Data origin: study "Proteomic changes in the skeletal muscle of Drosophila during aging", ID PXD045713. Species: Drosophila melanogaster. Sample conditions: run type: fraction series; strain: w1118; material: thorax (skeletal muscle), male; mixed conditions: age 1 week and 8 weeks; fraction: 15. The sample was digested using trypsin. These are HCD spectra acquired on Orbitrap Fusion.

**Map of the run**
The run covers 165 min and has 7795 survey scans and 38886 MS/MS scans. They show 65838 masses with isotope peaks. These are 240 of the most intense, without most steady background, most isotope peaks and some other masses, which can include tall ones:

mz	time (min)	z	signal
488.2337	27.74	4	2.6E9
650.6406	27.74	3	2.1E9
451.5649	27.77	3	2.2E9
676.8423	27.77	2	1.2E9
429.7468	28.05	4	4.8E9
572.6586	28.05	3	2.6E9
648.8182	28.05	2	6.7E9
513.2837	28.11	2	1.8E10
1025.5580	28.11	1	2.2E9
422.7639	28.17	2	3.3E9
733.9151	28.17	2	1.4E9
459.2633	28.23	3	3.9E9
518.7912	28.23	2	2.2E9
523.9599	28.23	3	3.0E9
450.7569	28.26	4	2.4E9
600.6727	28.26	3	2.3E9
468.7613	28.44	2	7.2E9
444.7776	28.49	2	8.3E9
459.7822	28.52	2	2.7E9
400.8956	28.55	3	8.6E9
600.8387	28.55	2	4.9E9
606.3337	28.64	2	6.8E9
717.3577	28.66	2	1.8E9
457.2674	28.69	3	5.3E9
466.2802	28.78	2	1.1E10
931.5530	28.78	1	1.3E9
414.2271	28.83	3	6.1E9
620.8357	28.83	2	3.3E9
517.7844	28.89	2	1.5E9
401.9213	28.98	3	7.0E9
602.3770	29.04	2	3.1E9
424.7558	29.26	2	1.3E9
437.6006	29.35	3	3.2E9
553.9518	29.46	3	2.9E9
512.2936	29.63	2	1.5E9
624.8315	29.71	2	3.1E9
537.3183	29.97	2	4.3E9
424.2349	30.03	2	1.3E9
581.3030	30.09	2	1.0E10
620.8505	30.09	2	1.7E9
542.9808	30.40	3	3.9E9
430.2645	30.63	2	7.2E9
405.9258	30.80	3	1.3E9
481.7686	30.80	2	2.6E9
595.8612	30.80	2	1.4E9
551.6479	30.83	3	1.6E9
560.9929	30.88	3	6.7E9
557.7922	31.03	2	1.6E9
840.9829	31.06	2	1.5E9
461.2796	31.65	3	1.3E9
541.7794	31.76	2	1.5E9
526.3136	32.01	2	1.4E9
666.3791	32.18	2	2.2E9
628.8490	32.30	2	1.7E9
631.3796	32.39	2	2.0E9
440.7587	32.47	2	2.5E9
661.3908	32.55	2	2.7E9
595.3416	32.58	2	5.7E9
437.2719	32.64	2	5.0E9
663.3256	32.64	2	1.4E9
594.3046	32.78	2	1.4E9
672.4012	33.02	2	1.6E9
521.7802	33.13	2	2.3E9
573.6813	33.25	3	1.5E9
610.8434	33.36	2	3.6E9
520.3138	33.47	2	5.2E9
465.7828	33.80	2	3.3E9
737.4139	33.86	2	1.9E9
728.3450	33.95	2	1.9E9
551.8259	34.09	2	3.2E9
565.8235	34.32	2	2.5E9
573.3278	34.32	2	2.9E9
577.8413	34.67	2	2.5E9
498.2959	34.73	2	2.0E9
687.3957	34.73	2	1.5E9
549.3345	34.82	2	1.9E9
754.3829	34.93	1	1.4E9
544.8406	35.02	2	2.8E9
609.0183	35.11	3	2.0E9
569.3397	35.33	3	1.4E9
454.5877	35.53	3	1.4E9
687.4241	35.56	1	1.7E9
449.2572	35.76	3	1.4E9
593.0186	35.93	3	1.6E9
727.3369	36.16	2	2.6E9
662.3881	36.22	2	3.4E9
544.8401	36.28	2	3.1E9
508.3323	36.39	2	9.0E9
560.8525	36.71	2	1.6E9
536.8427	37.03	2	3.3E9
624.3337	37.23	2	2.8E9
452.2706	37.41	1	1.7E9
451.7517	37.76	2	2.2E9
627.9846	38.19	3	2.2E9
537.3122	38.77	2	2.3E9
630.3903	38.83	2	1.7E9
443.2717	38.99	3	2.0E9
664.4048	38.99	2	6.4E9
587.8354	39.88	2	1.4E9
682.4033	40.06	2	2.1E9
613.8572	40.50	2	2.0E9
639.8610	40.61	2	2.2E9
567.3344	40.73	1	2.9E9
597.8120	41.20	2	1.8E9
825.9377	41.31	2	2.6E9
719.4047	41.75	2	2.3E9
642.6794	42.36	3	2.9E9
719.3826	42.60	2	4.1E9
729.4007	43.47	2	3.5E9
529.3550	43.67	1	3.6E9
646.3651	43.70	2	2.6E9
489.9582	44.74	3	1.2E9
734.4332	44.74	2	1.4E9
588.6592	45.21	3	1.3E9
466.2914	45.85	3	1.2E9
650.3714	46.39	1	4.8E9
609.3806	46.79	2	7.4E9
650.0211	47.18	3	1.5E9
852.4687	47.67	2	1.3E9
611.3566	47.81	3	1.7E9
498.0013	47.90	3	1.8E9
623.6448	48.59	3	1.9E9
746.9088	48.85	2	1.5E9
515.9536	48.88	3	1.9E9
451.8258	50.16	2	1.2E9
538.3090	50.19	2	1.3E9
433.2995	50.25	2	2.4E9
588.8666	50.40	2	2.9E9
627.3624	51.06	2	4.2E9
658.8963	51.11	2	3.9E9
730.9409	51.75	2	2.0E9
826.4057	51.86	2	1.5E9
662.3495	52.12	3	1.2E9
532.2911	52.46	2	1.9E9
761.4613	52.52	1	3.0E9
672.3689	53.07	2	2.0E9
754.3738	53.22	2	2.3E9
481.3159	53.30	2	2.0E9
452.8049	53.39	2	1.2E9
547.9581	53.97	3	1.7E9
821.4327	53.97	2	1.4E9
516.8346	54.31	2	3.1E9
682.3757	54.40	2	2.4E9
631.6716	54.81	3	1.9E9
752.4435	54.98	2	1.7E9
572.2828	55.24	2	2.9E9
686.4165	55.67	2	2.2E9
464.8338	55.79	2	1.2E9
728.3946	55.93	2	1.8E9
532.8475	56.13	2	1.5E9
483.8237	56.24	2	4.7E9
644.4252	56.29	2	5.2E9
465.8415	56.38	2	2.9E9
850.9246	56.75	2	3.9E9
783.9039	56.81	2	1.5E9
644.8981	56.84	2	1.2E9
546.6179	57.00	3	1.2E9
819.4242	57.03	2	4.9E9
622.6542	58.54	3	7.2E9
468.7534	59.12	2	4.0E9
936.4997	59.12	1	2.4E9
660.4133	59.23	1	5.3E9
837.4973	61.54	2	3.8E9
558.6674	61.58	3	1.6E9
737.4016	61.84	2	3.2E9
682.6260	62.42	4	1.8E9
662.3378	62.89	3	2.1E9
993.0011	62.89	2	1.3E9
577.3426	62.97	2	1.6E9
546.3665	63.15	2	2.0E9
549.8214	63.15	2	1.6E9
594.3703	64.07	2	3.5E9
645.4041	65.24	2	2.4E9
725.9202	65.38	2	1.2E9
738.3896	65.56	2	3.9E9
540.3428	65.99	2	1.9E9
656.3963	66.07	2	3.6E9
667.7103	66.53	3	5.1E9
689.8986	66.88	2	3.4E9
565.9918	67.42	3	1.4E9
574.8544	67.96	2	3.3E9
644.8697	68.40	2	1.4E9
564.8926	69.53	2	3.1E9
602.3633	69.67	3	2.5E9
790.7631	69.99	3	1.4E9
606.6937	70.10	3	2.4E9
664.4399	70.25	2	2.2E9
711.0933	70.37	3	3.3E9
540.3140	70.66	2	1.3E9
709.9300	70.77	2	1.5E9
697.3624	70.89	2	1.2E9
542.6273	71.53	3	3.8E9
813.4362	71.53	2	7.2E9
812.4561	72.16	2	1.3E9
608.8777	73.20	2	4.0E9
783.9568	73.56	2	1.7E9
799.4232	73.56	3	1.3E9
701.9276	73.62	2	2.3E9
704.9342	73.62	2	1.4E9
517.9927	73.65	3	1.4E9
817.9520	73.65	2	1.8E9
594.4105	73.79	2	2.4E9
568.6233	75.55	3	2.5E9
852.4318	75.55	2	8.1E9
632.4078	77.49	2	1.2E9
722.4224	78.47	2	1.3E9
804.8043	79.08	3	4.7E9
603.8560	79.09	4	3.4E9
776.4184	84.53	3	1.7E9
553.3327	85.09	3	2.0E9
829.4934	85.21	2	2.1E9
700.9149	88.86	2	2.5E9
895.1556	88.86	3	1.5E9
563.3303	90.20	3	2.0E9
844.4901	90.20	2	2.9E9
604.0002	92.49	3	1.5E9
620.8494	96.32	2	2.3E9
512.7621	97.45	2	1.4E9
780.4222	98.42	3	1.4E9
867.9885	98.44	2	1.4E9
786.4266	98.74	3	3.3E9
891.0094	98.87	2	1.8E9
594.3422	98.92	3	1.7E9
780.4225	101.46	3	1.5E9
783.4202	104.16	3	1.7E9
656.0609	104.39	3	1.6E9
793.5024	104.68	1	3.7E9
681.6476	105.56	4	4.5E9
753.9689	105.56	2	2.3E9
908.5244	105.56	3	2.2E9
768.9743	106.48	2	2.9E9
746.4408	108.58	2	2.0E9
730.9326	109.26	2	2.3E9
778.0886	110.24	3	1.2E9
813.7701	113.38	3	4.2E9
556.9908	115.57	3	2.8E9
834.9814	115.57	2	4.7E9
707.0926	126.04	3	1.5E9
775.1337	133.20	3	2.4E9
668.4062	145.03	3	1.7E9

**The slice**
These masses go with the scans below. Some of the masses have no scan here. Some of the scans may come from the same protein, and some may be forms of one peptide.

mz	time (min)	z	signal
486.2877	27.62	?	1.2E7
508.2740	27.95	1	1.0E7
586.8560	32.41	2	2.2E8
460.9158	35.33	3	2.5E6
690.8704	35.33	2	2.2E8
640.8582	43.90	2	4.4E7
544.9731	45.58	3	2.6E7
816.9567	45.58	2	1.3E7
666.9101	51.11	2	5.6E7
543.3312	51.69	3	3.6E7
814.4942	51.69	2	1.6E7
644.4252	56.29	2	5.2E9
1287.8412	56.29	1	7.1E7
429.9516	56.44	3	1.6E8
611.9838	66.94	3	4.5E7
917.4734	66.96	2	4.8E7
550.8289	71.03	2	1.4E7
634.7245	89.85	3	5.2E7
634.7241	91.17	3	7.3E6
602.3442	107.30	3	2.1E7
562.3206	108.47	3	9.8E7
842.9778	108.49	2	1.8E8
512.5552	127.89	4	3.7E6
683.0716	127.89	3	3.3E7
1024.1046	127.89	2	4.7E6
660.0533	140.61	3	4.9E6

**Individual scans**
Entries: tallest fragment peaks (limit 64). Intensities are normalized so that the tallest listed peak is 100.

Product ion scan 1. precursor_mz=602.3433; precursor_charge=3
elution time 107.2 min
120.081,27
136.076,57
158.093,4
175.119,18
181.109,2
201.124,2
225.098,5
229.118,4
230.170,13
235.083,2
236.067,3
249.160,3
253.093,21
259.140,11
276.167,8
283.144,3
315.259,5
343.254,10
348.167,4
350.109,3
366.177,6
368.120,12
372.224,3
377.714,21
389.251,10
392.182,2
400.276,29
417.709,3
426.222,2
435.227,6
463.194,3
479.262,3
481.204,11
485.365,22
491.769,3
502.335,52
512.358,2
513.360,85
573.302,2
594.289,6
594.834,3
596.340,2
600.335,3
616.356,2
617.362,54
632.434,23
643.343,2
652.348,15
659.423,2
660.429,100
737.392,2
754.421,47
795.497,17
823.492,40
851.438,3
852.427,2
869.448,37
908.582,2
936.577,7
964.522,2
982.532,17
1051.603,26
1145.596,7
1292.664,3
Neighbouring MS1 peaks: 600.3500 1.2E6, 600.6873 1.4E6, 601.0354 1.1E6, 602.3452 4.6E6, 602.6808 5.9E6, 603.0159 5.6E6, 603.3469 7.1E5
Peptide call: (+229.16)-LGLFYLDHDLITR - confident, 99%
Source protein: 26S proteasome non-ATPase regulatory subunit 6 (Rpn7, Q9V3G7)
Ion assignments: 660.429: b4, 513.360: b3, 136.076: Imm-Y, 617.362: y5, 502.335: y4, 754.421: y6, 823.492: b5, 869.448: y7, 400.276: b2, 120.081: Imm-F, 1051.603: b7, 632.434: a4, 485.365: a3, 377.714: y6(2+), 253.093: internal DH, 175.119: y1, 982.532: y8, 795.497: a5, 652.348: b9(2+), 230.170: intact tag, 368.120: internal DHD, 481.204: internal LDHD, 259.140: y2-NH3, 343.254: b1, 389.251: y3, 276.167: y2, 1145.596: y9, 936.577: b6, 366.177: internal LDH, 435.227: y7(2+), 315.259: a1, 225.098: internal DH-CO, 229.118: internal LD, 158.093: y1-NH3, 851.438: y7-H2O, 479.262: internal HDLI, 594.834: b8(2+), 600.335: y5-NH3, 1292.664: y10, 491.769: y8(2+), 372.224: y3-NH3, 426.222: y7-H2O(2+), 643.343: b9-H2O(2+), 964.522: y8-H2O, 201.124: internal LD-CO, 737.392: y6-NH3, 852.427: y7-NH3, 596.340: p-H2O(3+), 908.582: a6, 392.182: internal YLD, 573.302: y9(2+)

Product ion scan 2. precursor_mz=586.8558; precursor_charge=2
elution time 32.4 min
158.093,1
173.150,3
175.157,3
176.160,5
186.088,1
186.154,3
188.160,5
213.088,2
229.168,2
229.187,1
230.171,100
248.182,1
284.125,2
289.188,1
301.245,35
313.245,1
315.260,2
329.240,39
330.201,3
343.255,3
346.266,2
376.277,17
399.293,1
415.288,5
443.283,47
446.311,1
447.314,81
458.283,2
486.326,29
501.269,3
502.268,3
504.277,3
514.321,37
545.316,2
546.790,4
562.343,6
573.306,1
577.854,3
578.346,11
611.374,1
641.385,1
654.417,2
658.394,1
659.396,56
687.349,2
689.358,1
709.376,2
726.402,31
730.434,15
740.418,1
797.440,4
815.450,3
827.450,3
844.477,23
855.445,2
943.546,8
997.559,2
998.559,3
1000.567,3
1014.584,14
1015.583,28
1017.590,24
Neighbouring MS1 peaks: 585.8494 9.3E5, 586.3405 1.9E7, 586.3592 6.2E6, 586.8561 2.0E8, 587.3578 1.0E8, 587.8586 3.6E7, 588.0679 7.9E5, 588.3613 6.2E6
Peptide call: (+229.16)-VNAPDAK(+229.16) - confident, 99%
Source protein: Bifunctional glutamate/proline--tRNA ligase (GluProRS, P28668)
Ion assignments: 230.171: intact tag, 447.314: y2, 659.396: y4, 443.283: b2, 329.240: b1, 514.321: b3, 301.245: a1, 726.402: b5, 486.326: a3, 844.477: y6, 376.277: y1, 730.434: y5, 578.346: p-NH3(2+), 562.343: y3, 415.288: a2, 797.440: b6, 827.450: y6-NH3, 577.854: p-H2O(2+), 330.201: y4(2+), 284.125: internal APD, 709.376: b5-NH3, 213.088: internal PD, 545.316: y3-NH3, 611.374: b4, 186.088: internal NA, 158.093: internal NA-CO, 641.385: y4-H2O

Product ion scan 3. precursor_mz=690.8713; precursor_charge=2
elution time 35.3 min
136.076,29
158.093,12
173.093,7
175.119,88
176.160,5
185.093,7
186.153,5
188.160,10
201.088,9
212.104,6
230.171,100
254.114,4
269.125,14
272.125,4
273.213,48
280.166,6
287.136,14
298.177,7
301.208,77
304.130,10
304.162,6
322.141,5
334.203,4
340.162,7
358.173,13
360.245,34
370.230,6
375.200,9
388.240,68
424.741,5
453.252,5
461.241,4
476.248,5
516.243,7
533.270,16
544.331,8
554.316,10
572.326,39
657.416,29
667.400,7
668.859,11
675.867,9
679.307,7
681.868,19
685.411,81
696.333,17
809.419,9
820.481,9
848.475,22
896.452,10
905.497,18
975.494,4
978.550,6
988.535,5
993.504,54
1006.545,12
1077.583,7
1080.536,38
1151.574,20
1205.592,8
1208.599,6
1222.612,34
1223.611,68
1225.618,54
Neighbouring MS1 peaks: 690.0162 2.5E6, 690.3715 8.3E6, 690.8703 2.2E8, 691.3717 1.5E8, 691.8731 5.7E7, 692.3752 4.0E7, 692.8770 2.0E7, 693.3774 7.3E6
Peptide call: (+229.16)-ASPSLYGTAER - confident, 99%
Source protein: RE40504p (jbug, Q058S6)
Ion assignments: 230.171: intact tag, 175.119: y1, 685.411: b5, 301.208: b1, 388.240: b2, 993.504: y9, 273.213: a1, 572.326: b4, 1080.536: y10, 360.245: a2, 136.076: Imm-Y, 657.416: a5, 848.475: b6, 681.868: p-H2O(2+), 905.497: b7, 696.333: y6, 533.270: y5, 287.136: y2-NH3, 358.173: y3-NH3, 158.093: y1-NH3, 1006.545: b8, 554.316: b4-H2O, 304.130: internal YGT-H2O, 896.452: y8, 201.088: internal AE, 375.200: y3, 809.419: y7, 820.481: a6, 544.331: a4, 679.307: y6-NH3, 173.093: internal TA, 185.093: internal SP, 298.177: internal PSL, 516.243: y5-NH3, 667.400: b5-H2O, 1077.583: b9, 304.162: y2, 280.166: internal PSL-H2O, 978.550: a8, 370.230: b2-H2O, 476.248: y4, 988.535: b8-H2O, 322.141: internal YGT, 254.114: internal SPS-H2O, 461.241: internal PSLY, 975.494: y9-H2O, 272.125: internal SPS

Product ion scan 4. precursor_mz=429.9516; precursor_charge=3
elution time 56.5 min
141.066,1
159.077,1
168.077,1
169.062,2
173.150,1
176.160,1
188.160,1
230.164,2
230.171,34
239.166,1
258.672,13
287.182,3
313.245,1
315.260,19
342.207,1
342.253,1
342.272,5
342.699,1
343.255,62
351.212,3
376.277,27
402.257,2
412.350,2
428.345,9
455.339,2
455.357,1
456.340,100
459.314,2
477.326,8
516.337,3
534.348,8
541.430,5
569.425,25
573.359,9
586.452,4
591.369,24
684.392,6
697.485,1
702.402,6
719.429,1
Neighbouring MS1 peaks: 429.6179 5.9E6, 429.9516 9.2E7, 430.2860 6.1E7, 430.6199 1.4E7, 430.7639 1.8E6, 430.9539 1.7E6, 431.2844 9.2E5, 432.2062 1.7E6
Peptide call: (+229.16)-ILIQGGTK(+229.16) - confident, 99%
Source protein: dihydrolipoyllysine-residue acetyltransferase (Dlat, Q9VM14)
Ion assignments: 456.340: b2, 343.255: b1, 230.171: intact tag, 376.277: y1, 569.425: b3, 591.369: y4, 315.260: a1, 258.672: y3-H2O(2+), 573.359: y4-H2O, 428.345: a2, 477.326: y2, 534.348: y3, 702.402: y5-NH3, 541.430: a3, 287.182: y4-H2O(2+), 351.212: y5-H2O(2+), 516.337: y3-H2O, 230.164: y2-H2O(2+), 459.314: y2-H2O, 141.066: internal GT-H2O, 239.166: y2(2+), 697.485: b4, 719.429: y5, 159.077: internal GT

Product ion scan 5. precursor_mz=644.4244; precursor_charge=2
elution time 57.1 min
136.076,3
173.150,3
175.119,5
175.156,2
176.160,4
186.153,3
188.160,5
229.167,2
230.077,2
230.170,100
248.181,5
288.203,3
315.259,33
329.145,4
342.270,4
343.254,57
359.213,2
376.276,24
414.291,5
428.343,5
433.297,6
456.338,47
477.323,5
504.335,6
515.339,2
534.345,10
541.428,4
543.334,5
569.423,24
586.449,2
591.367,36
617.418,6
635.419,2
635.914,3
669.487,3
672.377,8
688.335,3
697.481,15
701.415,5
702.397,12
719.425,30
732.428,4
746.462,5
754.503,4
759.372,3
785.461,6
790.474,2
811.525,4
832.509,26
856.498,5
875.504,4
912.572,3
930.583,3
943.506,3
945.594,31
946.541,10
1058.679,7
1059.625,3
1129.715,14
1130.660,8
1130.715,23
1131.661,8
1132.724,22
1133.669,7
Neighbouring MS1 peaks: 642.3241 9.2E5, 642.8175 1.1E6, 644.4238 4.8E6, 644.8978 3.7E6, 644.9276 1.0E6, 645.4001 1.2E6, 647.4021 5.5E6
Same neutral mass as scan 4, at another charge. Recurring here: that scan's b2, b3, b4, y1, y2, y3, y4 and y5.
Peptide call: (+229.16)-ILIQGGTK(+229.16) - confident, 99%
Source protein: dihydrolipoyllysine-residue acetyltransferase (Dlat, Q9VM14)
Ion assignments: 230.170: intact tag, 343.254: b1, 456.338: b2, 591.367: y4, 315.259: a1, 945.594: y7, 719.425: y5, 832.509: y6, 569.423: b3, 376.276: y1, 697.481: b4, 702.397: y5-NH3, 534.345: y3, 477.323: y2, 428.343: a2, 701.415: y5-H2O, 541.428: a3, 811.525: b6, 754.503: b5, 635.914: p-NH3(2+), 669.487: a4, 912.572: b7, 635.419: p-H2O(2+)
Likely also present: (+229.16)-IAEELAGK(+229.16), 2+, precursor 644.90. Ions: 414.291: b2, 433.297: y2, 504.335: y3, 543.334: b3, 617.418: y4, 672.377: b4, 746.462: y5, 785.461: b5, 856.498: b6, 875.504: y6, 946.541: y7

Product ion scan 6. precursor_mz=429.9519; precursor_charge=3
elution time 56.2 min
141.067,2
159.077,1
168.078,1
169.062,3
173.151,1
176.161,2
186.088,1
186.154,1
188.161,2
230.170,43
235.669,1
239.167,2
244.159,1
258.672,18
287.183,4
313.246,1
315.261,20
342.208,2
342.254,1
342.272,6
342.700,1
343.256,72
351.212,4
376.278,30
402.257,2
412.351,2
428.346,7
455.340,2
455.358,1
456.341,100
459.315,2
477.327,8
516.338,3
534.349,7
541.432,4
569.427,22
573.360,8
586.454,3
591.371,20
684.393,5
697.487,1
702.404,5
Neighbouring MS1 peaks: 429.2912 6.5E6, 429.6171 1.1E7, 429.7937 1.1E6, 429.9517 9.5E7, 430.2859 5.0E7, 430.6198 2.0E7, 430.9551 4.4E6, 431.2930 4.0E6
Same neutral mass as scan 5, at another charge. Recurring here: that scan's b1, b2, b3, b4, y1, y2, y3 and y4.
Peptide call: (+229.16)-ILIQGGTK(+229.16) - confident, 99%
Source protein: dihydrolipoyllysine-residue acetyltransferase (Dlat, Q9VM14)
Ion assignments: 456.341: b2, 343.256: b1, 230.170: intact tag, 376.278: y1, 569.427: b3, 315.261: a1, 591.371: y4, 258.672: y3-H2O(2+), 477.327: y2, 573.360: y4-H2O, 428.346: a2, 534.349: y3, 702.404: y5-NH3, 287.183: y4-H2O(2+), 351.212: y5-H2O(2+), 541.432: a3, 516.338: y3-H2O, 239.167: y2(2+), 141.067: internal GT-H2O, 459.315: y2-H2O, 159.077: internal GT, 186.088: internal QG, 697.487: b4

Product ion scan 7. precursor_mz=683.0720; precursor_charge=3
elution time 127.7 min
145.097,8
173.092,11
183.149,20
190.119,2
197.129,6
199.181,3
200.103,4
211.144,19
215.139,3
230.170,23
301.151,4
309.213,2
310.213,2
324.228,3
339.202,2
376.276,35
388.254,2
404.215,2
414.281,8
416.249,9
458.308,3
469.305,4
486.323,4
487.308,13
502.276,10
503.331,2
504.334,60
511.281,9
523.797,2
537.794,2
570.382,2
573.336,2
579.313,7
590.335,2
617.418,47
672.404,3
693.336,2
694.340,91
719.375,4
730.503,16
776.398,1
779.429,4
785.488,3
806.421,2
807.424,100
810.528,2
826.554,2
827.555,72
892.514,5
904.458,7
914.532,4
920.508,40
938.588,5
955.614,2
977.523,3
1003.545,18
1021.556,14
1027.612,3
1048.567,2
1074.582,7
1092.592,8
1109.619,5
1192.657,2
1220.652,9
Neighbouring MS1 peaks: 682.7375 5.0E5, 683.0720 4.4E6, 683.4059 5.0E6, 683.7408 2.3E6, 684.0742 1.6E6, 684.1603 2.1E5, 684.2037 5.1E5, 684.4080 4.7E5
Peptide call: (+229.16)-WYDLITAQPLIQK(+229.16) - confident, 99%
Source protein: Bifunctional glutamate/proline--tRNA ligase (GluProRS, P28668)
Ion assignments: 807.424: b4, 694.340: b3, 827.555: y5, 504.334: y2, 617.418: y3, 920.508: b5, 376.276: y1, 230.170: intact tag, 183.149: internal PL-CO, 211.144: internal PL, 1003.545: b6-H2O, 730.503: y4, 1021.556: b6, 487.308: y2-NH3, 173.092: internal TA, 416.249: b1, 1220.652: b8, 414.281: y5(2+), 145.097: internal TA-CO, 1092.592: b7, 579.313: b2, 1074.582: b7-H2O, 197.129: internal IT-H2O, 892.514: a5, 938.588: y6-NH3, 779.429: a4, 486.323: y2-H2O, 301.151: internal TAQ, 200.103: internal AQ, 215.139: internal IT, 324.228: internal PLI, 388.254: a1, 955.614: y6, 810.528: y5-NH3, 309.213: y3(2+), 339.202: internal QPL, 1192.657: a8

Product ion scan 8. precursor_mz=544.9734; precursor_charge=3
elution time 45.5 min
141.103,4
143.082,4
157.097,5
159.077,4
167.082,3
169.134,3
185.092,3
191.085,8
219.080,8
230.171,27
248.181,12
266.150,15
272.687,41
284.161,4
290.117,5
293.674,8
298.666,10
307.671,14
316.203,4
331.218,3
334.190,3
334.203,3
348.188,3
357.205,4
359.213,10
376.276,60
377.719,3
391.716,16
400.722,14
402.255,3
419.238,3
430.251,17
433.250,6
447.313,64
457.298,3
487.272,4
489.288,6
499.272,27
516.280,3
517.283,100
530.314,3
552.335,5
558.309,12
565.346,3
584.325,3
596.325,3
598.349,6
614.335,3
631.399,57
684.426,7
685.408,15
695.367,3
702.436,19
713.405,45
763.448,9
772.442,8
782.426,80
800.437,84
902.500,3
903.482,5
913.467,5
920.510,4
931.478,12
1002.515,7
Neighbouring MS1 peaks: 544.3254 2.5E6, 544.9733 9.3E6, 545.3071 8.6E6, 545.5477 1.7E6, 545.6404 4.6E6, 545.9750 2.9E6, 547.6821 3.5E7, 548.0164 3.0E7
Peptide call: (+229.16)-EASPVSMASPAK(+229.16) - confident, 99%
Source protein: Bifunctional glutamate/proline--tRNA ligase (GluProRS, P28668)
Ion assignments: 517.283: b3, 800.437: b6, 782.426: b6-H2O, 447.313: y2, 376.276: y1, 631.399: y4, 713.405: b5, 272.687: y3(2+), 499.272: b3-H2O, 230.171: intact tag, 702.436: y5, 430.251: b2, 685.408: y5-NH3, 266.150: internal SPV-H2O, 931.478: b7, 359.213: b1, 772.442: a6, 219.080: internal SM, 191.085: internal SM-CO, 1002.515: b8, 684.426: y5-H2O, 489.288: a3, 913.467: b7-H2O, 157.097: internal SP-CO, 903.482: y7-NH3, 290.117: internal SMA, 284.161: internal SPV, 159.077: internal AS, 316.203: y4(2+), 920.510: y7, 185.092: internal SP, 614.335: b4, 596.325: b4-H2O, 902.500: y7-H2O, 331.218: a1, 402.255: a2, 167.082: internal SP-H2O

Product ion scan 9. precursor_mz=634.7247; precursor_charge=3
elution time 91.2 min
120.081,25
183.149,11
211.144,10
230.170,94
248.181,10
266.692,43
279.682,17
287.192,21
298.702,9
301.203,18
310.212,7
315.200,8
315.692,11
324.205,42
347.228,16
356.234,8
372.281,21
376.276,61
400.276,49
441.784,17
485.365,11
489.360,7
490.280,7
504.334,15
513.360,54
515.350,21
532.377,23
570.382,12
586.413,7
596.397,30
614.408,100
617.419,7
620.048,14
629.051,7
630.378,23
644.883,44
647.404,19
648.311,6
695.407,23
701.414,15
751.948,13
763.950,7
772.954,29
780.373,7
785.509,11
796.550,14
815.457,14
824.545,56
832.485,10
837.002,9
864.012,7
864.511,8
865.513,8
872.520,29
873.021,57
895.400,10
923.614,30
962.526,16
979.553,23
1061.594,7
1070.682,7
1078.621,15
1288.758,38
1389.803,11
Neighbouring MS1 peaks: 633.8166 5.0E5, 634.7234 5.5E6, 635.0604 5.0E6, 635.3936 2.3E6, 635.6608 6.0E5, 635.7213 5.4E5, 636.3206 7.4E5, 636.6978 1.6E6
Peptide call: (+229.16)-GLITPIVFNADRK(+229.16) - confident, 99%
Source protein: dihydrolipoyllysine-residue acetyltransferase (Dlat, Q9VM14)
Ion assignments: 614.408: b4, 230.170: intact tag, 376.276: y1, 824.545: b6, 513.360: b3, 400.276: b2, 644.883: y9(2+), 266.692: y2(2+), 324.205: y3(2+), 1288.758: y9, 923.614: b7, 596.397: b4-H2O, 120.081: Imm-F, 695.407: y10(2+), 630.378: y3-NH3, 979.553: y6, 532.377: y2, 372.281: a2, 515.350: y2-NH3, 287.192: b1, 647.404: y3, 962.526: y6-NH3, 701.414: y4-NH3, 1078.621: y7, 796.550: a6, 815.457: y5-NH3, 751.948: y11(2+), 485.365: a3, 1389.803: y10, 183.149: internal PI-CO, 315.692: y3-NH3(2+), 832.485: y5, 211.144: internal PI, 315.200: y3-H2O(2+), 763.950: b12(2+), 586.413: a4, 310.212: internal PIV, 1070.682: b8, 629.051: p-NH3(3+), 1061.594: y7-NH3, 490.280: y6(2+)

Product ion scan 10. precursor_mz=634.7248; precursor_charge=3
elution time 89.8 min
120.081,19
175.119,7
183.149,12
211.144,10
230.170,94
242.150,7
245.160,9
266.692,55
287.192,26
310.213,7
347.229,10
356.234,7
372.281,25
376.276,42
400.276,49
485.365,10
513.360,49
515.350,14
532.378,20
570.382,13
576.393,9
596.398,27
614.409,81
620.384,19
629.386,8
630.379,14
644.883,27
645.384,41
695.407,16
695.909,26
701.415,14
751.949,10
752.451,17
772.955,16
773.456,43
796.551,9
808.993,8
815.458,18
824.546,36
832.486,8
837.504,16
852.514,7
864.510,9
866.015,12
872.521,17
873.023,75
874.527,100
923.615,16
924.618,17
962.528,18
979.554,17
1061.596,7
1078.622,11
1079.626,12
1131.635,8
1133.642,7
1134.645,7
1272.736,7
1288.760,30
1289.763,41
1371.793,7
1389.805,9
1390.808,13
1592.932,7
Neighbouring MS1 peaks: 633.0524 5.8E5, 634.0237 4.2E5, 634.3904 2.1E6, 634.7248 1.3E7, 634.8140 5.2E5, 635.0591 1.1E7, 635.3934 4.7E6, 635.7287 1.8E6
The same precursor as scan 9. Recurring here: scan 9's y5, y6, y7, y9, y9(2+), y10, y10(2+) and y11(2+).
Peptide call: (+229.16)-GLITPIVFNADRK(+229.16) - confident, 99%
Source protein: dihydrolipoyllysine-residue acetyltransferase (Dlat, Q9VM14)
Ion assignments: 230.170: intact tag, 614.409: b4, 266.692: y2(2+), 400.276: b2, 513.360: b3, 376.276: y1, 645.384: y9(2+) M+1, 1289.763: y9 M+1, 824.546: b6, 1288.760: y9, 596.398: b4-H2O, 644.883: y9(2+), 287.192: b1, 695.909: y10(2+) M+1, 372.281: a2, 532.378: y2, 120.081: Imm-F, 962.528: y6-NH3, 815.458: y5-NH3, 752.451: y11(2+) M+1, 924.618: b7 M+1, 979.554: y6, 695.407: y10(2+), 923.615: b7, 515.350: y2-NH3, 630.379: y3-NH3, 701.415: y4-NH3, 1390.808: y10 M+1, 1079.626: y7 M+1, 183.149: internal PI-CO, 1078.622: y7, 211.144: internal PI, 751.949: y11(2+), 485.365: a3, 796.551: a6, 1389.805: y10, 832.486: y5, 1061.596: y7-NH3, 1371.793: y10-H2O, 310.213: internal PIV

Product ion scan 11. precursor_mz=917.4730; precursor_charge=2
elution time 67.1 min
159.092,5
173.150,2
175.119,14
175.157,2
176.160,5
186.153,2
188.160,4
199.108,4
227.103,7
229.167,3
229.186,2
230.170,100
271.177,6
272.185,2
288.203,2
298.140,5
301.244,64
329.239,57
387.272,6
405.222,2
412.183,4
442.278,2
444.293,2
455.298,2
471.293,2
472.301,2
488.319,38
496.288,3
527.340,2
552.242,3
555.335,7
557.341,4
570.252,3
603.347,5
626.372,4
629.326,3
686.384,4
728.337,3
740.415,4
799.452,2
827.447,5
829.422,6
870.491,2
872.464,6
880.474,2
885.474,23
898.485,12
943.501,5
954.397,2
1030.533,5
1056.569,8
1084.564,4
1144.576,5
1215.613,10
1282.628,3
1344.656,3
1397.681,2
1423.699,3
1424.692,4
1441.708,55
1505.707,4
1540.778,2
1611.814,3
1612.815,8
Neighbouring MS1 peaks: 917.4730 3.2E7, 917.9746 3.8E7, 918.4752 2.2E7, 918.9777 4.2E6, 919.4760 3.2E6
Peptide call: (+229.16)-VPEANSAWM(+15.99)DTVIR - confident, 99%
Source protein: dihydrolipoyllysine-residue acetyltransferase (Dlat, Q9VM14)
Ion assignments: 230.170: intact tag, 301.244: a1, 329.239: b1, 1441.708: y13-CH4SO, 488.319: y4, 885.474: p-CH4SO(2+), 175.119: y1, 898.485: b7, 1215.613: y11-CH4SO, 1056.569: a8, 555.335: b3, 227.103: internal PE, 872.464: y7-CH4SO, 387.272: y3, 271.177: y2-NH3, 603.347: y5, 298.140: internal PEA, 159.092: Imm-W, 1144.576: y10-CH4SO, 943.501: y8-CH4SO, 827.447: b6, 1030.533: y9-CH4SO, 199.108: internal PE-CO, 686.384: y6-CH4SO, 412.183: internal PEAN, 740.415: b5, 626.372: b4, 1505.707: y13, 1084.564: b8, 570.252: internal PEANSA, 1344.656: y12-CH4SO, 1282.628: b10-CH4SO, 288.203: y2, 870.491: a7, 799.452: a6, 527.340: a3, 471.293: y4-NH3, 880.474: b7-H2O

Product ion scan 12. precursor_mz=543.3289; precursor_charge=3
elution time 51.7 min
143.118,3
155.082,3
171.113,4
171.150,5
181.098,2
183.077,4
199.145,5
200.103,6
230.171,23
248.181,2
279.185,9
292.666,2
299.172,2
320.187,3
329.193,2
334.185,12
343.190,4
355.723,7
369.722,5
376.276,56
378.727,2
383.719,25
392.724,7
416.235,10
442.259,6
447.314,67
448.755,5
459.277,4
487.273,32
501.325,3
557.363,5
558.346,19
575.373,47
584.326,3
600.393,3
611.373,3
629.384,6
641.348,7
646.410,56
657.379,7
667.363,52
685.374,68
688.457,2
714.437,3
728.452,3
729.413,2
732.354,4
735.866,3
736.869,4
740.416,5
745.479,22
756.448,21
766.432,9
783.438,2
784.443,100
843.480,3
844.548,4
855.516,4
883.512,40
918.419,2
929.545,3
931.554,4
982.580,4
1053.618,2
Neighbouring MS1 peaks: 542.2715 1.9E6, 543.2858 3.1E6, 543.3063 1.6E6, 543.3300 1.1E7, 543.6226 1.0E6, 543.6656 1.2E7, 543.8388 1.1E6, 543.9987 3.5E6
Peptide call: (+229.16)-GEAPTVVVAQAK(+229.16) - confident, 99%
Source protein: Protein odr-4 homolog (CG10616, Q9VTX8)
Ion assignments: 784.443: b6, 685.374: b5, 447.314: y2, 376.276: y1, 646.410: y4, 667.363: b5-H2O, 575.373: y3, 883.512: b7, 487.273: b3, 230.171: intact tag, 745.479: y5, 756.448: a6, 558.346: y3-NH3, 416.235: b2, 766.432: b6-H2O, 657.379: a5, 629.384: y4-NH3, 200.103: internal AQ, 171.150: internal VV-CO, 199.145: internal VV, 557.363: y3-H2O, 982.580: b8, 844.548: y6, 171.113: internal VA, 855.516: a7, 459.277: a3, 584.326: b4, 728.452: y5-NH3, 143.118: internal VA-CO, 299.172: internal VAQ, 1053.618: b9

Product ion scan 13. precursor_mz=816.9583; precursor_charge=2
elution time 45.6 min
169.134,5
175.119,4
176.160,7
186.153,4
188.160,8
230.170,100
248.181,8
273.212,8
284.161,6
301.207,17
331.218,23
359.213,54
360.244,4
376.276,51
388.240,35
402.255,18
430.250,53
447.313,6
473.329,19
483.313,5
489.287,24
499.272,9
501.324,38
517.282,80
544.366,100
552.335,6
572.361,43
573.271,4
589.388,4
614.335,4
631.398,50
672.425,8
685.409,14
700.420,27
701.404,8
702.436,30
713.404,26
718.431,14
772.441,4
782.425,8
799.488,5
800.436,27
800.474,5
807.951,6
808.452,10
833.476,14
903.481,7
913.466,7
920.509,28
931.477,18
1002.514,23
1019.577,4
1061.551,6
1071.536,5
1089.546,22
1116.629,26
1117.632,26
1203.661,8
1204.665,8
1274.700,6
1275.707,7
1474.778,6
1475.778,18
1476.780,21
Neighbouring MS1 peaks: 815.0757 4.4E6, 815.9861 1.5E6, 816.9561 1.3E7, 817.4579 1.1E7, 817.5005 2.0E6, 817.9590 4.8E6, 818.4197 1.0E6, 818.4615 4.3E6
The same neutral mass as scan 8, at another charge and at about the same time. Shared peaks include scan 8's b6, b7, b8, y1, y2, y4, y5 and y7.
Peptide call: (+229.16)-EASPVSMASPAK(+229.16) - confident, 99%
Source protein: Bifunctional glutamate/proline--tRNA ligase (GluProRS, P28668)
Ion assignments: 230.170: intact tag, 544.366: y3, 517.282: b3, 359.213: b1, 430.250: b2, 376.276: y1, 631.398: y4, 702.436: y5, 920.509: y7, 800.436: b6, 1117.632: y9 M+1, 1116.629: y9, 713.404: b5, 489.287: a3, 1002.514: b8, 331.218: a1, 1089.546: b9, 931.477: b7, 402.255: a2, 685.409: y5-NH3, 833.476: y6, 808.452: p-H2O(2+) M+1, 499.272: b3-H2O, 1204.665: y10 M+1, 1203.661: y10, 782.425: b6-H2O, 913.466: b7-H2O, 1275.707: y11 M+1, 903.481: y7-NH3, 284.161: internal SPV, 1274.700: y11, 1061.551: a9, 447.313: y2, 807.951: p-H2O(2+), 1071.536: b9-H2O, 1019.577: y8, 573.271: internal PVSMAS, 772.441: a6, 614.335: b4

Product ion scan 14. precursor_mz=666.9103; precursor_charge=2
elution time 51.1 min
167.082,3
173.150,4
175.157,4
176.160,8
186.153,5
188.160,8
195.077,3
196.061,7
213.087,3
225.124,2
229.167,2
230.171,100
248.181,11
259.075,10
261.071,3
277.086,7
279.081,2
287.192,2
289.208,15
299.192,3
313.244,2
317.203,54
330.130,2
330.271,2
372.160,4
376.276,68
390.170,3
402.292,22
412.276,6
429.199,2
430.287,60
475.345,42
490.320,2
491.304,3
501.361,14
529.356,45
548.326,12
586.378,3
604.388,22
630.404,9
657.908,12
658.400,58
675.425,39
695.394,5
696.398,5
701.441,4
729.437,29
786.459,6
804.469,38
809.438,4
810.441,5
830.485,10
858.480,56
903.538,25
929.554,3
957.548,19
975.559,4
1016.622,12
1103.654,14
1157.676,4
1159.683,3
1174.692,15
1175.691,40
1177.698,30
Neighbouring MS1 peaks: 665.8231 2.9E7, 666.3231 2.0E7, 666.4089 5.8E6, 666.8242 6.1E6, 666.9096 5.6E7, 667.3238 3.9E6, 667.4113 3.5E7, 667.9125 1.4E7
Peptide call: (+229.16)-SLVEAEVK(+229.16) - confident, 99%
Source protein: Bifunctional glutamate/proline--tRNA ligase (GluProRS, P28668)
Ion assignments: 230.171: intact tag, 376.276: y1, 430.287: b2, 658.400: b4, 858.480: b6, 317.203: b1, 529.356: b3, 475.345: y2, 675.425: y4, 804.469: y5, 729.437: b5, 903.538: y6, 402.292: a2, 604.388: y3, 957.548: b7, 289.208: a1, 501.361: a3, 1016.622: y7, 657.908: p-H2O(2+), 830.485: a6, 630.404: a4, 786.459: y5-H2O, 412.276: b2-H2O, 701.441: a5, 586.378: y3-H2O, 929.554: a7, 330.130: internal EAE, 429.199: internal VEAE

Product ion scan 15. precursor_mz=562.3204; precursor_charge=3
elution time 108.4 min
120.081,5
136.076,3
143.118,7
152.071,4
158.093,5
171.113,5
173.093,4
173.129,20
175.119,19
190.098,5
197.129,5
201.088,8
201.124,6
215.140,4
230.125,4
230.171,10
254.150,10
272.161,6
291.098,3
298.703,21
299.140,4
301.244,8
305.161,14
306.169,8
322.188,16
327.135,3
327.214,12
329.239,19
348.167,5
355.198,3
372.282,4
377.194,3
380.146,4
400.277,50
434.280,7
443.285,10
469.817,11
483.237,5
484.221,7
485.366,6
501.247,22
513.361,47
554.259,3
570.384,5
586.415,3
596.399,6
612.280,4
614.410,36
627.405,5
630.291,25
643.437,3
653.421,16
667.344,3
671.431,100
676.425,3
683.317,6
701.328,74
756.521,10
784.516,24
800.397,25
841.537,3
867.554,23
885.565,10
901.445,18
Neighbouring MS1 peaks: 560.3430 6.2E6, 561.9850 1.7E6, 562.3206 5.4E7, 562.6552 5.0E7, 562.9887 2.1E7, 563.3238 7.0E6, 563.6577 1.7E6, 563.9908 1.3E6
Peptide call: (+229.16)-ILGYTQLLESYR - fairly confident, 85%
Source protein: 26S proteasome non-ATPase regulatory subunit 6 (Rpn7, Q9V3G7)
Ion assignments: 513.361: b3, 175.119: y1, 230.171: intact tag, 485.366: a3, 158.093: y1-NH3, 667.344: y5, 676.425: b4, 554.259: y4, 136.076: Imm-Y

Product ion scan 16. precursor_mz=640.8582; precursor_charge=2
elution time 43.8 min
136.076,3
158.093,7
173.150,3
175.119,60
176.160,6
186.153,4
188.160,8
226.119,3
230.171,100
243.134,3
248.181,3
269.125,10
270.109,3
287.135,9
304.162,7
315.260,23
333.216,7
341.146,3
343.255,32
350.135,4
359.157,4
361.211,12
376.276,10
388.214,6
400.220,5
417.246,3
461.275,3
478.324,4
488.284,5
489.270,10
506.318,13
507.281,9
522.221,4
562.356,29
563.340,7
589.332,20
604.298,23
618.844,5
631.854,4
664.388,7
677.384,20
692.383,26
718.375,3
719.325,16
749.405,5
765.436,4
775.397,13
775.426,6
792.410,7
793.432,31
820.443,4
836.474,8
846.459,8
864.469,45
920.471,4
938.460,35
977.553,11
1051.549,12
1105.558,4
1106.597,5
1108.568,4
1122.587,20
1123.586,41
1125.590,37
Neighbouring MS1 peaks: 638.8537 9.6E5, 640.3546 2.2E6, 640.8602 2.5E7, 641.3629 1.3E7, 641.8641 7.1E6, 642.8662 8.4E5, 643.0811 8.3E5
Peptide call: (+229.16)-LYGETAIER - confident, 99%
Source protein: Bifunctional glutamate/proline--tRNA ligase (GluProRS, P28668)
Ion assignments: 230.171: intact tag, 175.119: y1, 864.469: b6, 938.460: y8, 343.255: b1, 793.432: b5, 692.383: b4, 315.260: a1, 589.332: y5, 506.318: b2, 775.397: y7, 977.553: b7, 287.135: y2-NH3, 836.474: a6, 846.459: b6-H2O, 563.340: b3, 158.093: y1-NH3, 304.162: y2, 664.388: a4, 775.426: b5-H2O, 488.284: y4, 400.220: y3-NH3, 1106.597: b8, 765.436: a5, 631.854: p-H2O(2+), 478.324: a2, 359.157: internal GETA, 350.135: internal YGE, 136.076: Imm-Y, 243.134: internal IE, 417.246: y3, 718.375: y6

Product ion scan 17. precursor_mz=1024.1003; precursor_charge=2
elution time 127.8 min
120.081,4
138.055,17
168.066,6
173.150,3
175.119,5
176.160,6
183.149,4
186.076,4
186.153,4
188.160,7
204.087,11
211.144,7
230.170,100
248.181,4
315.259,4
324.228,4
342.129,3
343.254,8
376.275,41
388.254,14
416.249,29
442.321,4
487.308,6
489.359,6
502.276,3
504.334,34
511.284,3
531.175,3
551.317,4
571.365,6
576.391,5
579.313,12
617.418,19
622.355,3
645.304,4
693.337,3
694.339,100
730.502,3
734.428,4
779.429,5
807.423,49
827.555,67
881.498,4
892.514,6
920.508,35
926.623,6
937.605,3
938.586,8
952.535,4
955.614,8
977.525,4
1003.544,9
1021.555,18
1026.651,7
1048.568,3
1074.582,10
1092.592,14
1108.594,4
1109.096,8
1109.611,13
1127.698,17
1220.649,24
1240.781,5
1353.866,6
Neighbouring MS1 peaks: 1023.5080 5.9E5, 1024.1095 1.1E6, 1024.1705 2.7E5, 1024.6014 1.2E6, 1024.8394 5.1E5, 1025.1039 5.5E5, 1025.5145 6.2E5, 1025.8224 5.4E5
The same neutral mass as scan 7, at another charge and at about the same time. Recurring here: that scan's b7, b8, y1, y2, y3, y4, y5 and y6.
Peptide call: (+229.16)-WYDLITAQPLIQK(+229.16) - confident, 99%
Source protein: Bifunctional glutamate/proline--tRNA ligase (GluProRS, P28668)
Ion assignments: 694.339: b3, 230.170: intact tag, 827.555: y5, 807.423: b4, 376.275: y1, 920.508: b5, 504.334: y2, 416.249: b1, 1220.649: b8, 617.418: y3, 1021.555: b6, 1127.698: y8, 1092.592: b7, 388.254: a1, 579.313: b2, 1074.582: b7-H2O, 1003.544: b6-H2O, 955.614: y6, 938.586: y6-NH3, 211.144: internal PL, 1026.651: y7, 487.308: y2-NH3, 892.514: a5, 1353.866: y10, 779.429: a4, 1240.781: y9, 183.149: internal PL-CO, 551.317: a2, 324.228: internal PLI, 730.502: y4

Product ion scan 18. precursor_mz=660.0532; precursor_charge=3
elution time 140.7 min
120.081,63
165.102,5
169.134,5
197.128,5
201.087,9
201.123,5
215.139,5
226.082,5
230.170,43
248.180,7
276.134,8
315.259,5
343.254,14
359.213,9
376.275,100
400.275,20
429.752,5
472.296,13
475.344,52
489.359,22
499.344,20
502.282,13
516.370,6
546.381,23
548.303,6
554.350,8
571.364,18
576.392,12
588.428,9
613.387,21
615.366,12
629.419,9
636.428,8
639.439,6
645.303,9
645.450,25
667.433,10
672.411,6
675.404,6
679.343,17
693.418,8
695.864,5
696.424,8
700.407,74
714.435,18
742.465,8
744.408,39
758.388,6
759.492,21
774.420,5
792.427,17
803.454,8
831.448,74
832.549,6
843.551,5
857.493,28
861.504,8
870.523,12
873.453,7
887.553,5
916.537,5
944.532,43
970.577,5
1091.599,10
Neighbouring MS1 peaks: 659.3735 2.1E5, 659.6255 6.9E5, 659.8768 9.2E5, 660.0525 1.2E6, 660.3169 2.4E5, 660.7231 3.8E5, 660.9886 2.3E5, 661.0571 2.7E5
Peptide call: (+229.16)-EIVEMLFQNGLVK(+229.16) - confident, 99%
Source protein: Putative helicase Ski2 (tst, Q9BI21)
Ion assignments: 376.275: y1, 831.448: b5, 700.407: b4, 120.081: Imm-F, 475.344: y2, 944.532: b6, 230.170: intact tag, 645.450: y4, 759.492: y5, 571.364: b3, 472.296: b2, 870.523: y6-NH3, 1091.599: b7, 359.213: b1, 588.428: y3, 276.134: internal FQ, 803.454: a5, 742.465: y5-NH3, 672.411: a4, 887.553: y6, 916.537: a6

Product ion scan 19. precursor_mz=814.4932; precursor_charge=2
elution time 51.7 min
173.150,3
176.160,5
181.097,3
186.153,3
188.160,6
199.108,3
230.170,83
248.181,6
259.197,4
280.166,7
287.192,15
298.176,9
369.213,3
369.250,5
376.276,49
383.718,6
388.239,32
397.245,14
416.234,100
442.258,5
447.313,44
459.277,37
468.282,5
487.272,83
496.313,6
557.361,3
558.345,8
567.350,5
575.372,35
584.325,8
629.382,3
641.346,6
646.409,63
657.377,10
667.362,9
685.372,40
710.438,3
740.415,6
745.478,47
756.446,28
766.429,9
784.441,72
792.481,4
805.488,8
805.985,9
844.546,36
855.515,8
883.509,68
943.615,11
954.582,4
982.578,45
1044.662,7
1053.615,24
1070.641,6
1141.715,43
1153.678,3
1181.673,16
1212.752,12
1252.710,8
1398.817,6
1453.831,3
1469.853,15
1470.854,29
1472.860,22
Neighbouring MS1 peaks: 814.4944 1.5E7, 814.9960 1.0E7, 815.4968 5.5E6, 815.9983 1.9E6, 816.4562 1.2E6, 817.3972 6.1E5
Same neutral mass as scan 12, in a different charge state and at about the same time. Shared peaks include scan 12's b8, b9, y1, y2, y3, y4, y5 and y6.
Peptide call: (+229.16)-GEAPTVVVAQAK(+229.16) - confident, 99%
Source protein: Protein odr-4 homolog (CG10616, Q9VTX8)
Ion assignments: 416.234: b2, 487.272: b3, 230.170: intact tag, 784.441: b6, 883.509: b7, 646.409: y4, 376.276: y1, 745.478: y5, 982.578: b8, 447.313: y2, 1141.715: y9, 685.372: b5, 459.277: a3, 844.546: y6, 575.372: y3, 388.239: a2, 756.446: a6, 1053.615: b9, 1181.673: b10, 287.192: b1, 397.245: internal PTVV, 1212.752: y10, 943.615: y7, 657.377: a5, 766.429: b6-H2O, 805.985: p-NH3(2+), 298.176: internal PTV, 667.362: b5-H2O, 584.325: b4, 855.515: a7, 1252.710: b11, 805.488: p-H2O(2+), 558.345: y3-NH3, 1044.662: y8, 280.166: internal PTV-H2O, 496.313: internal PTVVV, 567.350: internal PTVVVA, 369.250: internal VVVA, 259.197: a1, 954.582: a8, 199.108: internal PT, 181.097: internal PT-H2O, 629.382: y4-NH3, 369.213: internal APTV, 1153.678: a10, 557.361: y3-H2O

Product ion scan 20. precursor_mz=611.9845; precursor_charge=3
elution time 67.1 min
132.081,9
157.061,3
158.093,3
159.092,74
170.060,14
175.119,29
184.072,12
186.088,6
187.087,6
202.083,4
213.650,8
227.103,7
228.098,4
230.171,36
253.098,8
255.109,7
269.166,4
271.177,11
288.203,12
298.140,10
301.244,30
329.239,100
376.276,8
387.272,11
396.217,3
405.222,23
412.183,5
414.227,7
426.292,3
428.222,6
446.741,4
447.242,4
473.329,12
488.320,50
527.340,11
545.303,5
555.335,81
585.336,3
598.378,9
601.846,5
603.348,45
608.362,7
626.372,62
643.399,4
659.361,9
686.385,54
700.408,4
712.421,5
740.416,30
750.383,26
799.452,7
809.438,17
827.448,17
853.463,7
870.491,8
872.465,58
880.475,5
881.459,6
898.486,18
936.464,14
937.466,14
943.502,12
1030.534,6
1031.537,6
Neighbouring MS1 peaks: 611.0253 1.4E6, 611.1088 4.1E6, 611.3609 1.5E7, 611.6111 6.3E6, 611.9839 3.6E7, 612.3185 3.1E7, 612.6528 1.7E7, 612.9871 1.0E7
Same neutral mass as scan 11, in a different charge state and at about the same time. The peaks in common include that scan's b5, b6, b7, y1, y2, y3, y4 and y5.
Peptide call: (+229.16)-VPEANSAWM(+15.99)DTVIR - confident, 99%
Source protein: dihydrolipoyllysine-residue acetyltransferase (Dlat, Q9VM14)
Ion assignments: 329.239: b1, 555.335: b3, 159.092: Imm-W, 626.372: b4, 872.465: y7-CH4SO, 686.385: y6-CH4SO, 488.320: y4, 603.348: y5, 230.171: intact tag, 301.244: a1, 740.416: b5, 175.119: y1, 750.383: y6, 898.486: b7, 827.448: b6, 809.438: b6-H2O, 937.466: y7 M+1, 936.464: y7, 943.502: y8-CH4SO, 184.072: internal NS-H2O, 288.203: y2, 271.177: y2-NH3, 527.340: a3, 387.272: y3, 298.140: internal PEA, 598.378: a4, 870.491: a7, 608.362: b4-H2O, 227.103: internal PE, 799.452: a6, 1031.537: y9-CH4SO M+1, 186.088: internal AN, 1030.534: y9-CH4SO, 881.459: b7-NH3, 712.421: a5, 880.475: b7-H2O, 412.183: internal PEAN, 202.083: internal NS, 585.336: y5-H2O, 158.093: y1-NH3, 426.292: b2

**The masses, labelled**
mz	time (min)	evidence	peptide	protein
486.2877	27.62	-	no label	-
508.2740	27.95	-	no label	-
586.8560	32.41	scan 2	(+229.16)-VNAPDAK(+229.16)	GluProRS
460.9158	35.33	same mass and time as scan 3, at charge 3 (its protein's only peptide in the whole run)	(+229.16)-ASPSLYGTAER	jbug (rests on one peptide)
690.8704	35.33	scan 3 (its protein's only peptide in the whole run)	(+229.16)-ASPSLYGTAER	jbug (rests on one peptide)
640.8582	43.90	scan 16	(+229.16)-LYGETAIER	GluProRS
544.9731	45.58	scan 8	(+229.16)-EASPVSMASPAK(+229.16)	GluProRS
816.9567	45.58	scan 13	(+229.16)-EASPVSMASPAK(+229.16)	GluProRS
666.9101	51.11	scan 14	(+229.16)-SLVEAEVK(+229.16)	GluProRS
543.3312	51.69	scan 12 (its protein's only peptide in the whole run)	(+229.16)-GEAPTVVVAQAK(+229.16)	CG10616 (rests on one peptide)
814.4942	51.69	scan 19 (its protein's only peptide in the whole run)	(+229.16)-GEAPTVVVAQAK(+229.16)	CG10616 (rests on one peptide)
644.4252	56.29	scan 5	(+229.16)-ILIQGGTK(+229.16)	Dlat
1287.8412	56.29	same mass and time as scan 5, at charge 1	(+229.16)-ILIQGGTK(+229.16)	Dlat
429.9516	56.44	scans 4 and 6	(+229.16)-ILIQGGTK(+229.16)	Dlat
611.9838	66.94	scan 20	(+229.16)-VPEANSAWM(+15.99)DTVIR	Dlat
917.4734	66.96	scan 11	(+229.16)-VPEANSAWM(+15.99)DTVIR	Dlat
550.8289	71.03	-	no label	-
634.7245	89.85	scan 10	(+229.16)-GLITPIVFNADRK(+229.16)	Dlat
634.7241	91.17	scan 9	(+229.16)-GLITPIVFNADRK(+229.16)	Dlat
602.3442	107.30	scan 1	(+229.16)-LGLFYLDHDLITR	Rpn7
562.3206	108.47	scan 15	(+229.16)-ILGYTQLLESYR	Rpn7
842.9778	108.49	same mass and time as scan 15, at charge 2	(+229.16)-ILGYTQLLESYR	Rpn7
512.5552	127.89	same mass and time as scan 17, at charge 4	(+229.16)-WYDLITAQPLIQK(+229.16)	GluProRS
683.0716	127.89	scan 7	(+229.16)-WYDLITAQPLIQK(+229.16)	GluProRS
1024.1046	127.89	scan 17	(+229.16)-WYDLITAQPLIQK(+229.16)	GluProRS
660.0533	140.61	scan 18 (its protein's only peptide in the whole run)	(+229.16)-EIVEMLFQNGLVK(+229.16)	tst (rests on one peptide)

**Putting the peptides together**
- Scans 1 and 15: 2 peptides of 26S proteasome non-ATPase regulatory subunit 6 (Rpn7, Q9V3G7). These scans cover residues 147-159 and 301-312 of its 389 residues.
- Scans 2, 7, 8, 13, 14, 16 and 17: 5 peptides of Bifunctional glutamate/proline--tRNA ligase (GluProRS, P28668). These scans cover residues 69-77, 146-158, 724-730, 995-1002 and 1108-1119 of its 1714 residues.
- Scans 4, 5, 6, 9, 10, 11 and 20: 3 peptides of dihydrolipoyllysine-residue acetyltransferase (Dlat, Q9VM14). These scans cover residues 137-144, 355-368 and 384-396 of its 512 residues.